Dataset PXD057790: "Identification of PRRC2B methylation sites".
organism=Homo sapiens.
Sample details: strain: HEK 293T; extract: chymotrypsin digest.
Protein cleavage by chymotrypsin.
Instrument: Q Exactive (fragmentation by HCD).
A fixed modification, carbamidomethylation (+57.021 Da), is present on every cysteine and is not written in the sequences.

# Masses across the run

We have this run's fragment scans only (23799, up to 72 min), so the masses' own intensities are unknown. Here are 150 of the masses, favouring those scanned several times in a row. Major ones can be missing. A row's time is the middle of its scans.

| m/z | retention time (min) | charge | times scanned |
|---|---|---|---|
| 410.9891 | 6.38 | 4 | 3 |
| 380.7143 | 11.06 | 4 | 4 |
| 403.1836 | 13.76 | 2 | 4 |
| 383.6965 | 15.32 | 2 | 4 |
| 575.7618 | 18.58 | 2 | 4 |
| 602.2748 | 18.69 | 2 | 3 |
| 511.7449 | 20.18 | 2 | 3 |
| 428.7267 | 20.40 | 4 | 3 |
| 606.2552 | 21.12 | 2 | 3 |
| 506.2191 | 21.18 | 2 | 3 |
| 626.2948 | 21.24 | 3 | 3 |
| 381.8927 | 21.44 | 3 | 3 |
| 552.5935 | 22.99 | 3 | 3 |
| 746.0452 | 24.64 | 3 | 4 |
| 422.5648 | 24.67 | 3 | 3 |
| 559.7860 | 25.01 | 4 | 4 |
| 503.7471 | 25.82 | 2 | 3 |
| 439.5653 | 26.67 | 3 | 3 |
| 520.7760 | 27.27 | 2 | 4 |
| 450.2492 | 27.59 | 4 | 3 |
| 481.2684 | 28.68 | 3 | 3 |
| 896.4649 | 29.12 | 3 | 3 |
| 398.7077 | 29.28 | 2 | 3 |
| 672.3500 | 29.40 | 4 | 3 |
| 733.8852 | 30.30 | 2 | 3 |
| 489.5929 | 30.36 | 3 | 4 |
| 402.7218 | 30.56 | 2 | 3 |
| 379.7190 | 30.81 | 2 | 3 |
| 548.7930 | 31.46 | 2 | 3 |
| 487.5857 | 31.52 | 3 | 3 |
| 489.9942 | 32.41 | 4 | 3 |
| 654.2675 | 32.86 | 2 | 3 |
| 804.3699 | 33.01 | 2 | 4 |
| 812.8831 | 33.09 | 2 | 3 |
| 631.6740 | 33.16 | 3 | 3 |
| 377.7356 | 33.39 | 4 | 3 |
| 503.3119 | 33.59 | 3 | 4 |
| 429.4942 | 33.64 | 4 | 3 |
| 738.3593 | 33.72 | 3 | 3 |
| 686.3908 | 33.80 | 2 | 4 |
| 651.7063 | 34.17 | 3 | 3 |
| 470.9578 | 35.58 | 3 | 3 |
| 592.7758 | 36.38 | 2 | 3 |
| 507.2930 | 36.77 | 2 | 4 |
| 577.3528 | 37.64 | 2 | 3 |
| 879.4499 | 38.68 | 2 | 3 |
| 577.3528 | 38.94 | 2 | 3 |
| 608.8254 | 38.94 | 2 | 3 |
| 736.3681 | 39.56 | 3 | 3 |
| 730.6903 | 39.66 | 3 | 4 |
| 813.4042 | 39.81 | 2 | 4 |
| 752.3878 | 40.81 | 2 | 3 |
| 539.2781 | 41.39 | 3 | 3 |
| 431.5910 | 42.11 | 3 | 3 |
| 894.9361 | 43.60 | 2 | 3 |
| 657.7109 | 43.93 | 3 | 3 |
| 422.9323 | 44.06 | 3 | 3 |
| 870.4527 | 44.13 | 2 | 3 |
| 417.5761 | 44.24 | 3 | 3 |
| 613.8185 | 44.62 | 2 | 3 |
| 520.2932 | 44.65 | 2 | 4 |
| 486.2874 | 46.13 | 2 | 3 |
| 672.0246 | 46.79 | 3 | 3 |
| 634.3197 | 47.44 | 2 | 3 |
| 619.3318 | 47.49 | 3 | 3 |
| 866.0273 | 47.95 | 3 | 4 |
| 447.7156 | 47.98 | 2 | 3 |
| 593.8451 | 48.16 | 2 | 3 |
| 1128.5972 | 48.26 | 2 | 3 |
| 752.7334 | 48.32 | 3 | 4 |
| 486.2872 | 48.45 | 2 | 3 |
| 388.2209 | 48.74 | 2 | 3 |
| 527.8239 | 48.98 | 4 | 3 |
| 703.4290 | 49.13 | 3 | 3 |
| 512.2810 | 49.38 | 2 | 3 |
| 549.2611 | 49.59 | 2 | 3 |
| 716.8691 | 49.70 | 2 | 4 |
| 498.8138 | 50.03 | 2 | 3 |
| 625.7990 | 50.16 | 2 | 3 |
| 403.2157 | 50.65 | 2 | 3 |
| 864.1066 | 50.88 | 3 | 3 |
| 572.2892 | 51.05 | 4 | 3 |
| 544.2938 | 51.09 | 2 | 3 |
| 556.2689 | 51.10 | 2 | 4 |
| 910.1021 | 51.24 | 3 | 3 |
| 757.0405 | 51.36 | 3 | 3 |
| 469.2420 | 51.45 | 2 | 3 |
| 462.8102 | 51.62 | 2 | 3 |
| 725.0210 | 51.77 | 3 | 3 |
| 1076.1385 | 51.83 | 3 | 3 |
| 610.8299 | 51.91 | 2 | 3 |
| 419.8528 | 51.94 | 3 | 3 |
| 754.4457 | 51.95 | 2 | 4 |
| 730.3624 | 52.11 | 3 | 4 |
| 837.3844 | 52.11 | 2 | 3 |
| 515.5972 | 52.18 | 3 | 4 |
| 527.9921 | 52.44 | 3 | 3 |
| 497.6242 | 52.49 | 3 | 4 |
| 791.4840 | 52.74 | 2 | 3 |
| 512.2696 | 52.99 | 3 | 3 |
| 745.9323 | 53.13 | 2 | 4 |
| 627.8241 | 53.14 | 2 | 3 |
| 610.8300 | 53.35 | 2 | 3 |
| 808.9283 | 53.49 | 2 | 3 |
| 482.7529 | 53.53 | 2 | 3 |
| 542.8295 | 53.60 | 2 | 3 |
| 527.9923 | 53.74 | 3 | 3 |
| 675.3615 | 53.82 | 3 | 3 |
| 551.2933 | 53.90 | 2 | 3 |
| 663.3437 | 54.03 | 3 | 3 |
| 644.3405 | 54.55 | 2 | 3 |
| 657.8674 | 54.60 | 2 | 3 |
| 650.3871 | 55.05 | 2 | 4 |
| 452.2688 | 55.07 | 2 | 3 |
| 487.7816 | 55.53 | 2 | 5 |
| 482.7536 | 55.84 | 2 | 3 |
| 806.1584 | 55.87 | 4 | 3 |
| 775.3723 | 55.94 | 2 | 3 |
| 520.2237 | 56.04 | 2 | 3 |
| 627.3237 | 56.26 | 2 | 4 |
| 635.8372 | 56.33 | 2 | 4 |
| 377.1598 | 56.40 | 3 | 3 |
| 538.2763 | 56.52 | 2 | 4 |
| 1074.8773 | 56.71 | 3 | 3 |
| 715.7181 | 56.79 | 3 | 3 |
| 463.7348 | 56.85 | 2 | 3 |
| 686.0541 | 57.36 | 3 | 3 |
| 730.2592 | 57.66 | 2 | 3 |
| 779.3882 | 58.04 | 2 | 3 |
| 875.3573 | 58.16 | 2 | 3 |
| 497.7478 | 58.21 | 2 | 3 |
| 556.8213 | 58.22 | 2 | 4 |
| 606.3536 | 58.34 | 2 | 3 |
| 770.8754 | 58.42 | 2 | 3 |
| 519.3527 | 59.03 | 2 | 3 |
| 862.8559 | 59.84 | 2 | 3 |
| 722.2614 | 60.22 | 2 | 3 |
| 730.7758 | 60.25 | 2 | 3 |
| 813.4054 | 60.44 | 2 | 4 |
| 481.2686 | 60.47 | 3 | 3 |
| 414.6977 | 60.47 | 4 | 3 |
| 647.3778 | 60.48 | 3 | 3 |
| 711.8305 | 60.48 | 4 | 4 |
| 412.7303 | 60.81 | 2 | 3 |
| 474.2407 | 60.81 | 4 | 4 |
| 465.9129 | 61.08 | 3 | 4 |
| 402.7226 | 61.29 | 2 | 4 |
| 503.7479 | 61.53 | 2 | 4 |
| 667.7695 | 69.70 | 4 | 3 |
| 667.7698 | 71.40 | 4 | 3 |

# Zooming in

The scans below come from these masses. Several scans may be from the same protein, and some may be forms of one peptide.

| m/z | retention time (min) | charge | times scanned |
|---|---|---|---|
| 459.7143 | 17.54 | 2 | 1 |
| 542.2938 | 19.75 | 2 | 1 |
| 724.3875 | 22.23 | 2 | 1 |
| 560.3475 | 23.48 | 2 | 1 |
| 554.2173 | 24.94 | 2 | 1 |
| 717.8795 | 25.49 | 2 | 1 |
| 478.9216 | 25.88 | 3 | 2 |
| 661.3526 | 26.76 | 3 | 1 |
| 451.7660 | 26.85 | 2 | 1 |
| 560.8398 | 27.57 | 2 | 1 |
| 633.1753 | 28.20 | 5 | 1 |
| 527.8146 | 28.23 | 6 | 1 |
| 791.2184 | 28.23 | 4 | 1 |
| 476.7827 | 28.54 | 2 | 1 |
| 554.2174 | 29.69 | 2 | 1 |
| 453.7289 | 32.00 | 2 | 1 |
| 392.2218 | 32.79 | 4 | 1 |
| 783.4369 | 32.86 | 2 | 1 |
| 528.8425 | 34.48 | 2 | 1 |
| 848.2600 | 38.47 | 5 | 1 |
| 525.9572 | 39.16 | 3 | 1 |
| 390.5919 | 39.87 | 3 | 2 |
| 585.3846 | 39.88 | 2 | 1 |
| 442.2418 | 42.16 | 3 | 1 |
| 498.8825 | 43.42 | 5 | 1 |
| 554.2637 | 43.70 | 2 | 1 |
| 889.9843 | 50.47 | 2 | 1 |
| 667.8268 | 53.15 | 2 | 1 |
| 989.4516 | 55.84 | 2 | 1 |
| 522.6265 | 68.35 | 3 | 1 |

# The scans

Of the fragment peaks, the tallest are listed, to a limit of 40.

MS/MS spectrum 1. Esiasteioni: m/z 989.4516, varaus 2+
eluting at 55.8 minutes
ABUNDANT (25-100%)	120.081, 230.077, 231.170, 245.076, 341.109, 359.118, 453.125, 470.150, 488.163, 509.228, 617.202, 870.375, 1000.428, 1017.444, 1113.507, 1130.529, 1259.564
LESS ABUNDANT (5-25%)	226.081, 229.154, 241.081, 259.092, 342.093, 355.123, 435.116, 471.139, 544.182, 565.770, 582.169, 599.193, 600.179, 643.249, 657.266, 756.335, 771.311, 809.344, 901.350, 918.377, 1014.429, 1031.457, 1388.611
Peaks accounted for:
231.170,y2
643.249,b6
756.335,b7
870.375,b8
1017.444,b9
1130.529,b10
1259.564,b11
1388.611,b12
1113.507,b10-NH3
341.109,END-H2O internal
359.118,END internal
488.163,EEND internal
544.182,PNDGC internal
657.266,PNDGCL internal
120.081,imm F
Best candidate: VPNDGCLNFIEENDEVL via the M+1 peak 98%
Protein: Small ribosomal subunit protein uS12 (RPS23, P62266)

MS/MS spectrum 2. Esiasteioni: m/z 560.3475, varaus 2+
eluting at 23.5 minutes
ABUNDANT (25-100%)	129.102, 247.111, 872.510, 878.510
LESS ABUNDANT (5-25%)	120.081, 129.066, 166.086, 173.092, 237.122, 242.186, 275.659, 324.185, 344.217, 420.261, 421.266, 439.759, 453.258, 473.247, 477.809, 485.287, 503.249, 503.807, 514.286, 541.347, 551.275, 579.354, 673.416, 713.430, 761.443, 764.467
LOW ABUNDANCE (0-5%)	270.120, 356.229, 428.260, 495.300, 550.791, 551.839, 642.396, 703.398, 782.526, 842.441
Peaks accounted for:
166.086,y1
237.122,y2
579.354,y5
764.467,y7
878.510,y8
439.759,y8++
503.807,y9++
242.186,b2
356.229,b3
541.347,b5
782.526,b7
477.809,b9++
551.839,precursor-NH3++
428.260,KNGK internal
120.081,imm F
Best candidate: IKNGKKITAF 99%
Protein: Small ribosomal subunit protein uS12 (RPS23, P62266)

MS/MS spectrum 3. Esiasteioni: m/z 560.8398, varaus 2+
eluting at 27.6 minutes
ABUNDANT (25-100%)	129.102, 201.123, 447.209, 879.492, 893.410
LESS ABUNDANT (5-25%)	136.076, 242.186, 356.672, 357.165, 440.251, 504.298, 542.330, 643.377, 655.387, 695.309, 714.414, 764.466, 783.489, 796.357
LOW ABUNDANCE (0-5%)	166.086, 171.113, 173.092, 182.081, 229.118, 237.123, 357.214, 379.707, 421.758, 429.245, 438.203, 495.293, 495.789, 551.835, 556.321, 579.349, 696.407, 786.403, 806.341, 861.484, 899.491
Compared with scan 2, this peptide measures about 0.98 Da heavier. Recurring here: scan 2's b2, y1, y2, y5 and y7. Shifted by that mass, divided by the ion's charge: that scan's b3 to 357.214, b5 to 542.330, y8 to 879.492, y8++ to 440.251, y9++ to 504.298.
Peaks accounted for:
166.086,y1
237.123,y2
579.349,y5
764.466,y7
879.492,y8
440.251,y8++
504.298,y9++
242.186,b2
357.214,b3
542.330,b5
861.484,y8-H2O
495.293,y9-H2O++
495.789,y9-NH3++
551.835,precursor-H2O++
429.245,KN[Deamidated]GK internal
Best candidate: IKN[Deamidated]GKKITAF 99%
Protein: Small ribosomal subunit protein uS12 (RPS23, P62266)

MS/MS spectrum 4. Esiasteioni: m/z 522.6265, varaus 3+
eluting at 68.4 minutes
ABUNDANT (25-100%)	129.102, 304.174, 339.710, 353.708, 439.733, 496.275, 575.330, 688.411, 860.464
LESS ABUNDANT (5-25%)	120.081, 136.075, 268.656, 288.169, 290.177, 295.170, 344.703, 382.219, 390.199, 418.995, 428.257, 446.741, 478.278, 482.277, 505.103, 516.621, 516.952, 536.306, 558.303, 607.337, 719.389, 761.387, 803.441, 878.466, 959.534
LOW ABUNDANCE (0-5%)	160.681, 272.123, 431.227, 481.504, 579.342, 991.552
Peaks accounted for:
478.278,y4
575.330,y5
288.169,y5++
688.411,y6
803.441,y7
860.464,y8
959.534,y9
536.306,b5
268.656,b5++
607.337,b6
304.174,b6++
353.708,b7++
382.219,b8++
878.466,b9
439.733,b9++
991.552,b10
496.275,b10++
558.303,y5-NH3
295.170,b6-H2O++
344.703,b7-H2O++
516.621,precursor-H2O+++
516.952,precursor-NH3+++
272.123,VGD internal
120.081,imm F
Best candidate: GRKGHAVGDIPGVRF 99%
Protein: Small ribosomal subunit protein uS12 (RPS23, P62266)

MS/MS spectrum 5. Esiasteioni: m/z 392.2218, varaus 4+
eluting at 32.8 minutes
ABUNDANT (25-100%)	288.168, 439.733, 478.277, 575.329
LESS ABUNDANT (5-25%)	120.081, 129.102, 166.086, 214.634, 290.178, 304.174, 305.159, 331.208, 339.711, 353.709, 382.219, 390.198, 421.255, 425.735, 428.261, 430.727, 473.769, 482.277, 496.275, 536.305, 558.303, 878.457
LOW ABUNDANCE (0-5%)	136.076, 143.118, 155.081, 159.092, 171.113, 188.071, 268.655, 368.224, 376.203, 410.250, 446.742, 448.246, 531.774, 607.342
The same neutral mass as scan 4, at another charge, but 36 min earlier. Recurring here: scan 4's b7++, b8++, b9, b9++, b10++, y4, y5 and y5++.
Peaks accounted for:
166.086,y1
421.255,y3
478.277,y4
575.329,y5
288.168,y5++
536.305,b5
268.655,b5++
607.342,b6
304.174,b6++
353.709,b7++
382.219,b8++
878.457,b9
439.733,b9++
496.275,b10++
305.159,y2-NH3
558.303,y5-NH3
143.118,AV-CO internal
155.081,PG internal
171.113,AV internal
410.250,PGVR internal
120.081,imm F
Best candidate: GRKGHAVGDIPGVRF 99%
Protein: Small ribosomal subunit protein uS12 (RPS23, P62266)

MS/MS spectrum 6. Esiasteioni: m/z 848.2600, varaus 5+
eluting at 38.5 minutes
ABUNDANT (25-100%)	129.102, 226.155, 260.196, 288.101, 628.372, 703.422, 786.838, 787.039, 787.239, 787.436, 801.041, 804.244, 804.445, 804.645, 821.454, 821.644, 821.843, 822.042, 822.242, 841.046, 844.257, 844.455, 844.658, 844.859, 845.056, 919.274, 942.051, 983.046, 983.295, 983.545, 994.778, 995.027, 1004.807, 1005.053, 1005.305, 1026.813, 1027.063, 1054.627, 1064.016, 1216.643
Peaks accounted for:
260.196,y2
942.051,y16++
628.372,y16+++
1054.627,y18++
703.422,y18+++
821.454,y35^5
1064.016,b18++
288.101,b3-H2O
844.257,precursor-NH3^5
844.455,precursor-NH3^5 M+1
844.658,precursor-NH3^5 M+2
844.859,precursor-NH3^5 M+3
Best candidate: MSSPCHIEMILTEKEQIVPKPEEEVAQKKKISQKKL via the M+3 peak 60%
Protein: Large ribosomal subunit protein uL22 (RPL17, P18621), if the peptide is right

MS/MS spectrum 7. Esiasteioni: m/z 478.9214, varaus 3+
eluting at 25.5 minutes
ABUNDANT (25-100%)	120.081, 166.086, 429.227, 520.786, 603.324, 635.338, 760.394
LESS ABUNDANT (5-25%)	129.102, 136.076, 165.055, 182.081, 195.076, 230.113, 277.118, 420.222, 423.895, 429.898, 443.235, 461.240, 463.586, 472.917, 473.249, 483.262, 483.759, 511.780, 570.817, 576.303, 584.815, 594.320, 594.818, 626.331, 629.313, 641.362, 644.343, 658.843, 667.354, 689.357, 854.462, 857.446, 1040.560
Peaks accounted for:
166.086,y1
603.324,y10++
667.354,y11++
230.113,b2
443.235,b4
629.313,b5
854.462,b7
570.817,b10++
635.338,b11++
277.118,y2-H2O
594.320,y10-H2O++
658.843,y11-NH3++
626.331,b11-H2O++
472.917,precursor-H2O+++
473.249,precursor-NH3+++
641.362,PKKSAE internal
120.081,imm F
594.818,y10-H2O++ M+1
Best candidate: TQGRWPKKSAEF 99%
Protein: Large ribosomal subunit protein uL22 (RPL17, P18621)

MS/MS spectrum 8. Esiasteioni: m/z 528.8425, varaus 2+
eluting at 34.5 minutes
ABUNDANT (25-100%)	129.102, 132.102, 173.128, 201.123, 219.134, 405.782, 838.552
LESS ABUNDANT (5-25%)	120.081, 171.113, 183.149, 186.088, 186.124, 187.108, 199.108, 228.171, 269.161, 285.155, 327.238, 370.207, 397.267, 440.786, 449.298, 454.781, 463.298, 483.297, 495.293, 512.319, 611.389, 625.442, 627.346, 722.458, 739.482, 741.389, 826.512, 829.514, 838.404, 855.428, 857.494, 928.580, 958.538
Peaks accounted for:
132.102,y1
219.134,y2
829.514,y8
928.580,y9
228.171,b2
327.238,b3
625.442,b6
739.482,b7
838.552,b8
463.298,b9++
201.123,y2-H2O
722.458,b7-NH3
454.781,b9-NH3++
285.155,VAN internal
Best candidate: KVVKVANVSL 99%
Protein: Small ribosomal subunit protein uS12 (RPS23, P62266)

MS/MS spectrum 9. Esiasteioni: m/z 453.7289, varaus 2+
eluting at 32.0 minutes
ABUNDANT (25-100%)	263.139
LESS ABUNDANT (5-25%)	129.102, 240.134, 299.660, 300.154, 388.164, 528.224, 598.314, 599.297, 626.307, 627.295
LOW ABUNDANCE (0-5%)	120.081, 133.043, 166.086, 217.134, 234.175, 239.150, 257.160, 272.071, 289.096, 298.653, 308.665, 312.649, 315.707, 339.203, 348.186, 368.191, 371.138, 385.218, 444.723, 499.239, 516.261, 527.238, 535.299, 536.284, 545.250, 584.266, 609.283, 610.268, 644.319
Peaks accounted for:
166.086,y1
263.139,y2
257.160,b2
385.218,b3
545.250,b4
644.319,b5
239.150,b2-H2O
240.134,b2-NH3
368.191,b3-NH3
527.238,b4-H2O
528.224,b4-NH3
626.307,b5-H2O
627.295,b5-NH3
444.723,precursor-H2O++
289.096,QC internal
388.164,QCV internal
516.261,KQCV internal
120.081,imm F
133.043,imm C(cam)
Best candidate: QKQCVPF 99%
Protein: Large ribosomal subunit protein uL22 (RPL17, P18621)

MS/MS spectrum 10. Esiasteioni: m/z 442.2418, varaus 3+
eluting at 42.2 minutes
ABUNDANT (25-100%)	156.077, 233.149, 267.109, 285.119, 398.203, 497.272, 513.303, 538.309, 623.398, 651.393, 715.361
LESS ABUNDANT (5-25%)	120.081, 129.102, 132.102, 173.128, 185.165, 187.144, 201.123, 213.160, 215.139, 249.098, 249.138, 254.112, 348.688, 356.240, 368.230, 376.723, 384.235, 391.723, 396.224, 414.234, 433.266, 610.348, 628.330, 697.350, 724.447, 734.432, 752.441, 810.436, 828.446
Peaks accounted for:
156.077,y1
285.119,y2
398.203,y3
497.272,y4
249.138,y4++
414.234,b4
513.303,b5
628.330,b6
715.361,b7
828.446,b8
267.109,y2-H2O
396.224,b4-H2O
697.350,b7-H2O
810.436,b8-H2O
173.128,SL-CO internal
185.165,LV-CO internal
201.123,SL internal
213.160,LV internal
Best candidate: KGLDVDSLVIEH 99%
Protein: Large ribosomal subunit protein uL22 (RPL17, P18621)

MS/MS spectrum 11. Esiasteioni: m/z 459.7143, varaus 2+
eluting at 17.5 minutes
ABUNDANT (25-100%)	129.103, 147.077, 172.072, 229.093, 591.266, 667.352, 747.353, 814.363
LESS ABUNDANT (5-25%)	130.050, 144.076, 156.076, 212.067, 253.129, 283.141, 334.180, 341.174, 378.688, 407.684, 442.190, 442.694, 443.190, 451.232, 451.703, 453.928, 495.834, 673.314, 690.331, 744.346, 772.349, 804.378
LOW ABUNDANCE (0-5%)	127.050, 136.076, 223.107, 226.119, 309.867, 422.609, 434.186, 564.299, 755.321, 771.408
Peaks accounted for:
147.077,y1
591.266,y5
690.331,y6
747.353,y7
804.378,y8
172.072,b2
229.093,b3
772.349,b8
130.050,y1-NH3
673.314,y6-NH3
212.067,b3-NH3
755.321,b8-NH3
144.076,a2
Best candidate: NGGVGRCAQ 99%
Protein: Large ribosomal subunit protein uL22 (RPL17, P18621)

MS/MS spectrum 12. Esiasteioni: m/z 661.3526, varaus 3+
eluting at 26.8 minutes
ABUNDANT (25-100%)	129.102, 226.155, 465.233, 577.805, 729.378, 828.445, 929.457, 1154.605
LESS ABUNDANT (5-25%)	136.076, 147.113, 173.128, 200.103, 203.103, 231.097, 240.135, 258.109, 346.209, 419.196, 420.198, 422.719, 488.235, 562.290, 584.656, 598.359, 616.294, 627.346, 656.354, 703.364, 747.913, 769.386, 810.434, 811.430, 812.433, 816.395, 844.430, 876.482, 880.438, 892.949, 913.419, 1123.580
Peaks accounted for:
147.113,y1
346.209,y3
703.364,y6
929.457,y8
465.233,y8++
1154.605,y10
577.805,y10++
627.346,y11++
747.913,y13++
812.433,y14++
876.482,y15++
584.656,y15+++
231.097,b2
488.235,b4
616.294,b5
729.378,b6
828.445,b7
769.386,b13++
129.102,y1-H2O
810.434,b7-H2O
203.103,a2
200.103,AQ internal
226.155,PK internal
258.109,EQ internal
Best candidate: TEKEQIVPKPEEEVAQK 99%
Protein: Large ribosomal subunit protein uL22 (RPL17, P18621)

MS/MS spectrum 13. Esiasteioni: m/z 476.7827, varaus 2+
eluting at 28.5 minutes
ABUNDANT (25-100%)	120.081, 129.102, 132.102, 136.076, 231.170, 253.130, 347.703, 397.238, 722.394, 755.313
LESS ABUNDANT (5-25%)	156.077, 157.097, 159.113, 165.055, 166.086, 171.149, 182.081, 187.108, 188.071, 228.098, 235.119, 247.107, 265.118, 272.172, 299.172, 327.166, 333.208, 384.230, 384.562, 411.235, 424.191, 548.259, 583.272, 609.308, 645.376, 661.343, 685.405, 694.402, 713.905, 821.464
Peaks accounted for:
132.102,y1
231.170,y2
424.191,b5
609.308,b7
722.394,b8
821.464,b9
411.235,b9++
694.402,a8
Best candidate: GASHAKGIVL 80%
Protein: Small ribosomal subunit protein uS12 (RPS23, P62266), if the peptide is right

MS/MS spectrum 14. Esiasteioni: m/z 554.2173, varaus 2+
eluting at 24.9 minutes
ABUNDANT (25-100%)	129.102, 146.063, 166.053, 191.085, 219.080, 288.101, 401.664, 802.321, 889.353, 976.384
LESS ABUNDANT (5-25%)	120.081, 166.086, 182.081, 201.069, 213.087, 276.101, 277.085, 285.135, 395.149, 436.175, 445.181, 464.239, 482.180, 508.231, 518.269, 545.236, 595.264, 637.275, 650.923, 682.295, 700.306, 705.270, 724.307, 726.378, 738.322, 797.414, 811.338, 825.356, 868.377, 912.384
Peaks accounted for:
166.053,y1
545.236,y4
705.270,y5
802.321,y6
401.664,y6++
889.353,y7
445.181,y7++
976.384,y8
219.080,b2
277.085,y2-H2O
738.322,y6-CH4SO
825.356,y7-CH4SO
436.175,y7-H2O++
912.384,y8-CH4SO
201.069,b2-H2O
288.101,b3-H2O
191.085,a2
395.149,PCH internal
482.180,SPCH internal
508.231,PCHI internal
637.275,PCHIE internal
Best candidate: MSSPCHIEM[Oxidation] 99%
Protein: Large ribosomal subunit protein uL22 (RPL17, P18621)

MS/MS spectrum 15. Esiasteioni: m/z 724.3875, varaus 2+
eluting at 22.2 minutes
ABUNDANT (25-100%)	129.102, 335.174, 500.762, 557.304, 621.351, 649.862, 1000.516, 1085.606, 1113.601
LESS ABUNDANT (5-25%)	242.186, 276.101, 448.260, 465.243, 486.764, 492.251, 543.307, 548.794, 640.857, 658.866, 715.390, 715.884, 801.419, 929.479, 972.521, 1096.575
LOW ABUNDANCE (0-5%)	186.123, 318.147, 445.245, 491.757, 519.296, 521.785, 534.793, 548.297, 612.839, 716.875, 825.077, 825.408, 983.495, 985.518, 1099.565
Peaks accounted for:
335.174,y3
448.260,y4
519.296,y5
801.419,b7
929.479,b8
465.243,b8++
1000.516,b9
500.762,b9++
1113.601,b10
557.304,b10++
621.351,b11++
649.862,b12++
318.147,y3-NH3
983.495,b9-NH3
491.757,b9-H2O++
492.251,b9-NH3++
1096.575,b10-NH3
548.297,b10-H2O++
548.794,b10-NH3++
612.839,b11-NH3++
640.857,b12-H2O++
972.521,a9
1085.606,a10
186.123,KG internal
242.186,IK internal
Best candidate: KNTRETAQAIKGM 99%
Protein: Large ribosomal subunit protein uL22 (RPL17, P18621)

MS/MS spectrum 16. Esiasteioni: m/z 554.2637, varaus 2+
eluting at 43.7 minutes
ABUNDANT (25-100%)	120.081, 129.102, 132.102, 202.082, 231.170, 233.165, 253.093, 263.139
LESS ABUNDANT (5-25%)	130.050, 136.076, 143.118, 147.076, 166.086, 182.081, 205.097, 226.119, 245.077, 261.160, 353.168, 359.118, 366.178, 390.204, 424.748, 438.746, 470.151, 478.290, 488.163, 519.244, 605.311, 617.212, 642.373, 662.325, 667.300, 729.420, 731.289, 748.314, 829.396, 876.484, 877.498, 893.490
Peaks accounted for:
132.102,y1
231.170,y2
261.160,b2
390.204,b3
519.244,b4
748.314,b6
731.289,b6-NH3
233.165,a2
359.118,END internal
488.163,EEND internal
120.081,imm F
Best candidate: FIEENDEVL 99%
Protein: Small ribosomal subunit protein uS12 (RPS23, P62266)

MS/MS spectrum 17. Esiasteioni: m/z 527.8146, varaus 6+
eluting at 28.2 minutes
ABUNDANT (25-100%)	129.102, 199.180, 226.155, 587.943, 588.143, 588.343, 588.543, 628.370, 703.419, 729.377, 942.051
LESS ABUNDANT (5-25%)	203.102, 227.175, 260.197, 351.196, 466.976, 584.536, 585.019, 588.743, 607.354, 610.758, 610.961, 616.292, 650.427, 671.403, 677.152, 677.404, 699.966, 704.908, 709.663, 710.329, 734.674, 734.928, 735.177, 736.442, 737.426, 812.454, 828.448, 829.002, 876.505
Peaks accounted for:
260.197,y2
650.427,y11++
699.966,y12++
466.976,y12+++
829.002,y14++
942.051,y16++
628.370,y16+++
703.419,y18+++
736.442,y19+++
227.175,b2
199.180,a2
Best candidate: ILTEKEQIVPKPEEEVAQKKKISQKKL 90%
Protein: Large ribosomal subunit protein uL22 (RPL17, P18621)

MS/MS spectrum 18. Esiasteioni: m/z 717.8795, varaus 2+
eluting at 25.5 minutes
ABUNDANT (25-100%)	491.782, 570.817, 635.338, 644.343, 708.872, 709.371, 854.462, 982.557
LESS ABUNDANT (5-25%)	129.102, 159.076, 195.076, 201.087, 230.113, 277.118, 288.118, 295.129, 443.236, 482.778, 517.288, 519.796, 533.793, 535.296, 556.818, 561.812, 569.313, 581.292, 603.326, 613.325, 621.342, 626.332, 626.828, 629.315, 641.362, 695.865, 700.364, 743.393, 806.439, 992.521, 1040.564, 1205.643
The same neutral mass as scan 7, at another charge and at about the same time. Recurring here: scan 7's b2, b4, b5, b7, b10++, b11++ and y10++.
Peaks accounted for:
295.129,y2
581.292,y5
806.439,y7
992.521,y8
1205.643,y10
603.326,y10++
230.113,b2
443.236,b4
629.315,b5
854.462,b7
982.557,b8
491.782,b8++
535.296,b9++
570.817,b10++
635.338,b11++
277.118,y2-H2O
482.778,b8-H2O++
561.812,b10-H2O++
626.332,b11-H2O++
626.828,b11-NH3++
708.872,precursor-H2O++
709.371,precursor-NH3++
159.076,SA internal
201.087,AE internal
288.118,SAE internal
641.362,PKKSAE internal
Best candidate: TQGRWPKKSAEF 99%
Protein: Large ribosomal subunit protein uL22 (RPL17, P18621)

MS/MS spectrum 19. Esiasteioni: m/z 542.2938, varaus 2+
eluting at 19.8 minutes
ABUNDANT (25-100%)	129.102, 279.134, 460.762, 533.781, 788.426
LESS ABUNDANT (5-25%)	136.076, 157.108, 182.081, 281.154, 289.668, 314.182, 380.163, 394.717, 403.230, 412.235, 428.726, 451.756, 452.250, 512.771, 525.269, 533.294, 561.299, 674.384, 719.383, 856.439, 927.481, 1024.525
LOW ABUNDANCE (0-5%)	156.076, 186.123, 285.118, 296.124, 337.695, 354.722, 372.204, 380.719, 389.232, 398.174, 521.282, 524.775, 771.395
Peaks accounted for:
182.081,y1
279.134,y2
719.383,y6
856.439,y7
428.726,y7++
927.481,y8
289.668,b5++
403.230,b7++
451.756,b8++
561.299,b5-NH3
281.154,b5-NH3++
674.384,b6-NH3
337.695,b6-NH3++
788.426,b7-NH3
394.717,b7-NH3++
533.294,precursor-H2O++
533.781,precursor-NH3++
136.076,imm Y
Best candidate: RAHGRINPY 99%
Protein: Large ribosomal subunit protein uL22 (RPL17, P18621)

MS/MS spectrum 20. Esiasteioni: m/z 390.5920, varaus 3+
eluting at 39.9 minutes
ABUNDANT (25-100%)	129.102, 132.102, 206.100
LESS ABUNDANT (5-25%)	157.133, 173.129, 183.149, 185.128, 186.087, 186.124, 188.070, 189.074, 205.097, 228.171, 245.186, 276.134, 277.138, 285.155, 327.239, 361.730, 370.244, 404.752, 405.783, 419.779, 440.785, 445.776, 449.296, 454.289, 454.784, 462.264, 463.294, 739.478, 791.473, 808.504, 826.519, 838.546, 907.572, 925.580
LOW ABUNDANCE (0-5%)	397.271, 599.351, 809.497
Compared with scan 8, this peptide measures about 113.08 Da heavier. Shared peaks include that scan's b2, b3, b7, b8, b9++ and y1.
Peaks accounted for:
132.102,y1
245.186,y2
228.171,b2
327.239,b3
739.478,b7
370.244,b7++
838.546,b8
419.779,b8++
925.580,b9
463.294,b9++
361.730,b7-NH3++
907.572,b9-H2O
454.289,b9-H2O++
454.784,b9-NH3++
186.087,AN internal
285.155,VAN internal
Best candidate: KVVKVANVSLL 99%
Protein: Small ribosomal subunit protein uS12 (RPS23, P62266)

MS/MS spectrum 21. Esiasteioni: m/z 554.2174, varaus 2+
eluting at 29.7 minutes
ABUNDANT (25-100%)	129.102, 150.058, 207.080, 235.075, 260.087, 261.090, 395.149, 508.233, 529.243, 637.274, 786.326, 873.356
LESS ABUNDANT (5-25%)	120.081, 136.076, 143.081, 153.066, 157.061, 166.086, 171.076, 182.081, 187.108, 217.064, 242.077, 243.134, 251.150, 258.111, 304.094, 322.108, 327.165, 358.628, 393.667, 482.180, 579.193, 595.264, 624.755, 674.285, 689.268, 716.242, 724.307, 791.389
Peaks accounted for:
150.058,y1
529.243,y4
689.268,y5
786.326,y6
393.667,y6++
873.356,y7
235.075,b2
322.108,b3
579.193,b5
716.242,b6
358.628,b6++
261.090,y2-H2O
171.076,b2-CH4SO
217.064,b2-H2O
304.094,b3-H2O
207.080,a2
243.134,IE internal
251.150,HI internal
395.149,PCH internal
482.180,SPCH internal
508.233,PCHI internal
637.274,PCHIE internal
Best candidate: M[Oxidation]SSPCHIEM 99%
Protein: Large ribosomal subunit protein uL22 (RPL17, P18621)

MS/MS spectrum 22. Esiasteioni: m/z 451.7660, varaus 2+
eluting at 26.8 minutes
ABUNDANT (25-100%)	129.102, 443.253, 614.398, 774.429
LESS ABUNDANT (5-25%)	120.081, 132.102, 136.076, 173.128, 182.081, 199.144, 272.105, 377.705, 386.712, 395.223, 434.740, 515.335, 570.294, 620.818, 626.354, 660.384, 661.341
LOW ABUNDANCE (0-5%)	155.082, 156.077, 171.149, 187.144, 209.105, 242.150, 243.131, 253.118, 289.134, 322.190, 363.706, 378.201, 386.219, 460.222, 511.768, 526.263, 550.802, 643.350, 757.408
Peaks accounted for:
132.102,y1
515.335,y4
614.398,y5
774.429,y6
289.134,b2
322.190,b5++
386.219,b6++
242.150,y2-H2O
243.131,y2-NH3
757.408,y6-NH3
272.105,b2-NH3
377.705,b6-NH3++
443.253,precursor-NH3++
Best candidate: KCVRVQL 99%
Protein: Small ribosomal subunit protein uS12 (RPS23, P62266)

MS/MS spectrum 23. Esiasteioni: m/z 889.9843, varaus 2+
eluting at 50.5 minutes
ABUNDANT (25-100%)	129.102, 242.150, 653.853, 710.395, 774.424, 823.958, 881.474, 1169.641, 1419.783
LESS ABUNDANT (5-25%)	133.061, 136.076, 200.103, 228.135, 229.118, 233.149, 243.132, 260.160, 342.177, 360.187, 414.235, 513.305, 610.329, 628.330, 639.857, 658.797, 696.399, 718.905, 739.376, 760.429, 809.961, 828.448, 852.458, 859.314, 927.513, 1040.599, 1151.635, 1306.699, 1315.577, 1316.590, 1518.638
Relative to scan 10, the neutral mass is about 454.25 Da heavier. Recurring here: scan 10's b4, b5, b6 and b8. Shifted by that mass: that scan's y1 to 610.329 (y5 here), y2 to 739.376 (y6 here), y3 to 852.458 (y7 here).
Peaks accounted for:
133.061,y1
360.187,y3
610.329,y5
739.376,y6
852.458,y7
1151.635,y10
414.235,b4
513.305,b5
628.330,b6
828.448,b8
927.513,b9
1040.599,b10
1169.641,b11
1306.699,b12
653.853,b12++
1419.783,b13
710.395,b13++
774.424,b14++
823.958,b15++
342.177,y3-H2O
881.474,precursor-NH3++
228.135,QV internal
229.118,LD internal
242.150,IQ internal
243.132,IE internal
Best candidate: KGLDVDSLVIEHIQVN 99%
Protein: Large ribosomal subunit protein uL22 (RPL17, P18621)

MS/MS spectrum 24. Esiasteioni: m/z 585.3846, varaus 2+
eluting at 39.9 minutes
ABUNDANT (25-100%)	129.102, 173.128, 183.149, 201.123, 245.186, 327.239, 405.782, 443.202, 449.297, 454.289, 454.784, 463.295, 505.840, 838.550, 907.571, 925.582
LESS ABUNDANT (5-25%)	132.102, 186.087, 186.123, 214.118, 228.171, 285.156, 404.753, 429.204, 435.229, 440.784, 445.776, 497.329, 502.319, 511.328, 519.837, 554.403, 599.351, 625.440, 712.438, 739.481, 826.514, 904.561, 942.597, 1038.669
The same neutral mass as scan 20, at another charge and at about the same time. Shared peaks include scan 20's b2, b3, b7, b8, b9, b9++, y1 and y2.
Peaks accounted for:
132.102,y1
245.186,y2
942.597,y9
228.171,b2
327.239,b3
554.403,b5
625.440,b6
739.481,b7
838.550,b8
925.582,b9
463.295,b9++
1038.669,b10
519.837,b10++
907.571,b9-H2O
454.289,b9-H2O++
454.784,b9-NH3++
511.328,b10-NH3++
173.128,SL-CO internal
186.087,AN internal
186.123,NV-CO internal
201.123,SL internal
214.118,NV internal
285.156,VAN internal
Best candidate: KVVKVANVSLL 99%
Protein: Small ribosomal subunit protein uS12 (RPS23, P62266)

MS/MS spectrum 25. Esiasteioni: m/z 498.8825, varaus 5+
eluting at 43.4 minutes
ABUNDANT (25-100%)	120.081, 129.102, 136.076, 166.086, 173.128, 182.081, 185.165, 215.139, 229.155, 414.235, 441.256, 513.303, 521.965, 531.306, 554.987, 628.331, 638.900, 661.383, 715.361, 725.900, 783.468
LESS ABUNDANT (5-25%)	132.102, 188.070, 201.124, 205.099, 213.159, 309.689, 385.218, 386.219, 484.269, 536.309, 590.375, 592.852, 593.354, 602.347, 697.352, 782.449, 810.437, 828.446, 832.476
Relative to scan 23, the neutral mass is about 711.42 Da heavier. The peaks in common include that scan's b4, b5, b6 and b8.
Peaks accounted for:
531.306,y4
602.347,y5
536.309,y9++
592.852,y10++
661.383,y11++
441.256,y11+++
725.900,y12++
484.269,y12+++
782.449,y13++
521.965,y13+++
554.987,y14+++
414.235,b4
513.303,b5
628.331,b6
715.361,b7
828.446,b8
697.352,b7-H2O
810.437,b8-H2O
173.128,SL-CO internal
185.165,LV-CO internal
201.124,SL internal
213.159,LV internal
593.354,y10++ M+1
Best candidate: KGLDVDSLVIEHIQVNKAPKMR 99%
Protein: Large ribosomal subunit protein uL22 (RPL17, P18621)

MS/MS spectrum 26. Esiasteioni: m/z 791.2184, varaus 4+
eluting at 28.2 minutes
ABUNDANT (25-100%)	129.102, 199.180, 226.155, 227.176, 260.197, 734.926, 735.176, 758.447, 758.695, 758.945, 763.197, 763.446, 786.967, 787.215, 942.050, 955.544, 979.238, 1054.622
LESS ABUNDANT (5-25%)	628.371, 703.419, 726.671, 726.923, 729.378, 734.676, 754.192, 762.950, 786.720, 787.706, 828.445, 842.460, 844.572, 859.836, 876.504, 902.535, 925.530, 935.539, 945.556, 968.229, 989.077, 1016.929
Same neutral mass as scan 17, in a different charge state and at about the same time. The peaks in common include that scan's b2, y2, y16++, y16+++ and y18+++.
Peaks accounted for:
260.197,y2
844.572,y7
942.050,y16++
628.371,y16+++
703.419,y18+++
859.836,y22+++
902.535,y23+++
945.556,y24+++
979.238,y25+++
734.676,y25++++
1016.929,y26+++
762.950,y26++++
227.176,b2
842.460,b7
955.544,b8
1054.622,b9
925.530,b24+++
968.229,b25+++
199.180,a2
786.720,precursor-H2O++++
786.967,precursor-NH3++++
226.155,PK internal
734.926,y25++++ M+1
735.176,y25++++ M+2
763.197,y26++++ M+1
763.446,y26++++ M+2
787.215,precursor-NH3++++ M+1
Best candidate: ILTEKEQIVPKPEEEVAQKKKISQKKL 90%
Protein: Large ribosomal subunit protein uL22 (RPL17, P18621)

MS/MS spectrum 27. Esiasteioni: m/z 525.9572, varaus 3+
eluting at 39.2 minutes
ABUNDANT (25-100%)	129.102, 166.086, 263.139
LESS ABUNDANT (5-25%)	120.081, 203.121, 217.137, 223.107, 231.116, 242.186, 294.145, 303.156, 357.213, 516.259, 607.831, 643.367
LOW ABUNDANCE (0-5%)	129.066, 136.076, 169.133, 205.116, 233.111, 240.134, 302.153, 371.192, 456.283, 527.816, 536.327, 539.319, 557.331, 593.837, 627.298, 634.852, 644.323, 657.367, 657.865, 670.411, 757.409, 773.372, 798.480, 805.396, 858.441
Peaks accounted for:
166.086,y1
263.139,y2
242.186,b2
357.213,b3
456.283,b4
557.331,b5
670.411,b6
527.816,b9++
607.831,b10++
657.367,b11++
539.319,b5-H2O
516.259,KQCV internal
120.081,imm F
657.865,b11++ M+1
Best candidate: LKDVTLQKQCVPF 99%
Protein: Large ribosomal subunit protein uL22 (RPL17, P18621)

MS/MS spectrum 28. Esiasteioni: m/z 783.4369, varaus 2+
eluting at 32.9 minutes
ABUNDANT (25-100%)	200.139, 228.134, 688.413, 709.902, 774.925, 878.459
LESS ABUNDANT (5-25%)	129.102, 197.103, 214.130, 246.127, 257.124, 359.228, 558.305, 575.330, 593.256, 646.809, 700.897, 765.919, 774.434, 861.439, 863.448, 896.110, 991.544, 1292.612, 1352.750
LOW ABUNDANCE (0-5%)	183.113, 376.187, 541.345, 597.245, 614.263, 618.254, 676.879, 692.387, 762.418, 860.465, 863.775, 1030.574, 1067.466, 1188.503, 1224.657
Same neutral mass as scan 4, in a different charge state, but 35 min earlier. The peaks in common include scan 4's b9, b10, y5, y6 and y8.
Peaks accounted for:
575.330,y5
688.413,y6
860.465,y8
1030.574,y10
1224.657,y12
1352.750,y13
676.879,y13++
214.130,b2
878.459,b9
991.544,b10
700.897,b14++
558.305,y5-NH3
197.103,b2-NH3
861.439,b9-NH3
692.387,b14-NH3++
774.434,precursor-H2O++
774.925,precursor-NH3++
228.134,AVG internal
Best candidate: GRKGHAVGDIPGVRF 99%
Protein: Small ribosomal subunit protein uS12 (RPS23, P62266)

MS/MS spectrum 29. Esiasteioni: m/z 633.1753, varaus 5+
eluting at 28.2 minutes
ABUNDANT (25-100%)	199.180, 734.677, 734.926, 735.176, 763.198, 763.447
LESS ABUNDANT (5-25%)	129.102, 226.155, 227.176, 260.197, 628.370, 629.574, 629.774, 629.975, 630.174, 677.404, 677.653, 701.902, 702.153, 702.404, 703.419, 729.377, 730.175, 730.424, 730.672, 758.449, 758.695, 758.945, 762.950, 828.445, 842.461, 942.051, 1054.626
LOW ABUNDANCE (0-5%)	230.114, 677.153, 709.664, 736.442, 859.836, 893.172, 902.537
Same neutral mass as scan 17, in a different charge state and at about the same time. Shared peaks include that scan's b2, y2, y16++, y16+++, y18+++ and y19+++.
Peaks accounted for:
260.197,y2
942.051,y16++
628.370,y16+++
703.419,y18+++
736.442,y19+++
859.836,y22+++
902.537,y23+++
227.176,b2
842.461,b7
199.180,a2
629.574,precursor-H2O^5
629.774,precursor-NH3^5
1054.626,precursor+++
629.975,precursor-NH3^5 M+1
630.174,precursor-NH3^5 M+2
Best candidate: ILTEKEQIVPKPEEEVAQKKKISQKKL 90%
Protein: Large ribosomal subunit protein uL22 (RPL17, P18621)

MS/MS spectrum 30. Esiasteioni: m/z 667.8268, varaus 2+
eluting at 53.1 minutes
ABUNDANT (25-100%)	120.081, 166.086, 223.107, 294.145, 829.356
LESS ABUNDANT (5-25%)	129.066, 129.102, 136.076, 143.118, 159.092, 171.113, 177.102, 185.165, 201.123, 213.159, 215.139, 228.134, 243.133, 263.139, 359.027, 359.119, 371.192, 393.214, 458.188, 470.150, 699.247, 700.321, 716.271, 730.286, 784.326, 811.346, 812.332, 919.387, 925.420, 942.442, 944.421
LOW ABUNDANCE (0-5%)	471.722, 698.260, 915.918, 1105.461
Peaks accounted for:
166.086,y1
223.107,y2
294.145,y3
393.214,y4
243.133,b2
730.286,b6
829.356,b7
942.442,b8
811.346,b7-H2O
812.332,b7-NH3
925.420,b8-NH3
215.139,a2
129.066,AG internal
143.118,VA-CO internal
171.113,VA internal
185.165,VL-CO internal
213.159,VL internal
228.134,VAG internal
359.119,END internal
458.188,NDEV internal
120.081,imm F
Best candidate: IEENDEVLVAGF 99%
Protein: Small ribosomal subunit protein uS12 (RPS23, P62266)

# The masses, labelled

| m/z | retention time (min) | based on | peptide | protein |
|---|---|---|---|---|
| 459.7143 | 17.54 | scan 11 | NGGVGRCAQ | RPL17 |
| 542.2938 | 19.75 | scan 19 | RAHGRINPY | RPL17 |
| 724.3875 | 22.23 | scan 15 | KNTRETAQAIKGM | RPL17 |
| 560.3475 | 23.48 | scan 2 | IKNGKKITAF | RPS23 |
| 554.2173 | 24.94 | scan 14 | MSSPCHIEM[Oxidation] | RPL17 |
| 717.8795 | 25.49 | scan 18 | TQGRWPKKSAEF | RPL17 |
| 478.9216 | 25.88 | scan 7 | TQGRWPKKSAEF | RPL17 |
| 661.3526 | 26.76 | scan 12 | TEKEQIVPKPEEEVAQK | RPL17 |
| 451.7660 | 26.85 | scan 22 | KCVRVQL | RPS23 |
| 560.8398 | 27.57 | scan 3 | IKN[Deamidated]GKKITAF | RPS23 |
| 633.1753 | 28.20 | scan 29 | ILTEKEQIVPKPEEEVAQKKKISQKKL | RPL17 |
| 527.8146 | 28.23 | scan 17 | ILTEKEQIVPKPEEEVAQKKKISQKKL | RPL17 |
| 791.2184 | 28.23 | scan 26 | ILTEKEQIVPKPEEEVAQKKKISQKKL | RPL17 |
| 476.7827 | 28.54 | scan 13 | GASHAKGIVL (uncertain) | RPS23, if the peptide is right |
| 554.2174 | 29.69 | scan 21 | M[Oxidation]SSPCHIEM | RPL17 |
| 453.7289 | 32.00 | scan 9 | QKQCVPF | RPL17 |
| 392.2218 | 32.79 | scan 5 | GRKGHAVGDIPGVRF | RPS23 |
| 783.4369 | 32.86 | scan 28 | GRKGHAVGDIPGVRF | RPS23 |
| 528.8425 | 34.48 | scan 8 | KVVKVANVSL | RPS23 |
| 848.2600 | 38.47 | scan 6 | MSSPCHIEMILTEKEQIVPKPEEEVAQKKKISQKKL via the M+3 peak (uncertain) | RPL17, if the peptide is right |
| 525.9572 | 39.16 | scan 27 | LKDVTLQKQCVPF | RPL17 |
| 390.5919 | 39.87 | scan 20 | KVVKVANVSLL | RPS23 |
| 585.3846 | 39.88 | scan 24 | KVVKVANVSLL | RPS23 |
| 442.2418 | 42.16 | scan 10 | KGLDVDSLVIEH | RPL17 |
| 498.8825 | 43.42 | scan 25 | KGLDVDSLVIEHIQVNKAPKMR | RPL17 |
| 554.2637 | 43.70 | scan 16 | FIEENDEVL | RPS23 |
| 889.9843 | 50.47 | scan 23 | KGLDVDSLVIEHIQVN | RPL17 |
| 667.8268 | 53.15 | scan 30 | IEENDEVLVAGF | RPS23 |
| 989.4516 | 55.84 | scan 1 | VPNDGCLNFIEENDEVL via the M+1 peak | RPS23 |
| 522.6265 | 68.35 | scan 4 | GRKGHAVGDIPGVRF | RPS23 |

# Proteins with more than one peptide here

- Scans 1, 2, 3, 4, 5, 8, 16, 20, 22, 24, 28 and 30: 8 peptides of Small ribosomal subunit protein uS12 (RPS23, P62266). These scans cover residues 68-131 of its 143 residues. Scan 13 may belong here too.
- Scans 7, 9, 10, 11, 12, 14, 15, 17, 18, 19, 21, 23, 25, 26, 27 and 29: 12 peptides of Large ribosomal subunit protein uL22 (RPL17, P18621). These scans cover residues 27-39, 48-60, 64-72, 79-90, 105-126 and 131-175 of its 184 residues. Scan 6 may belong here too.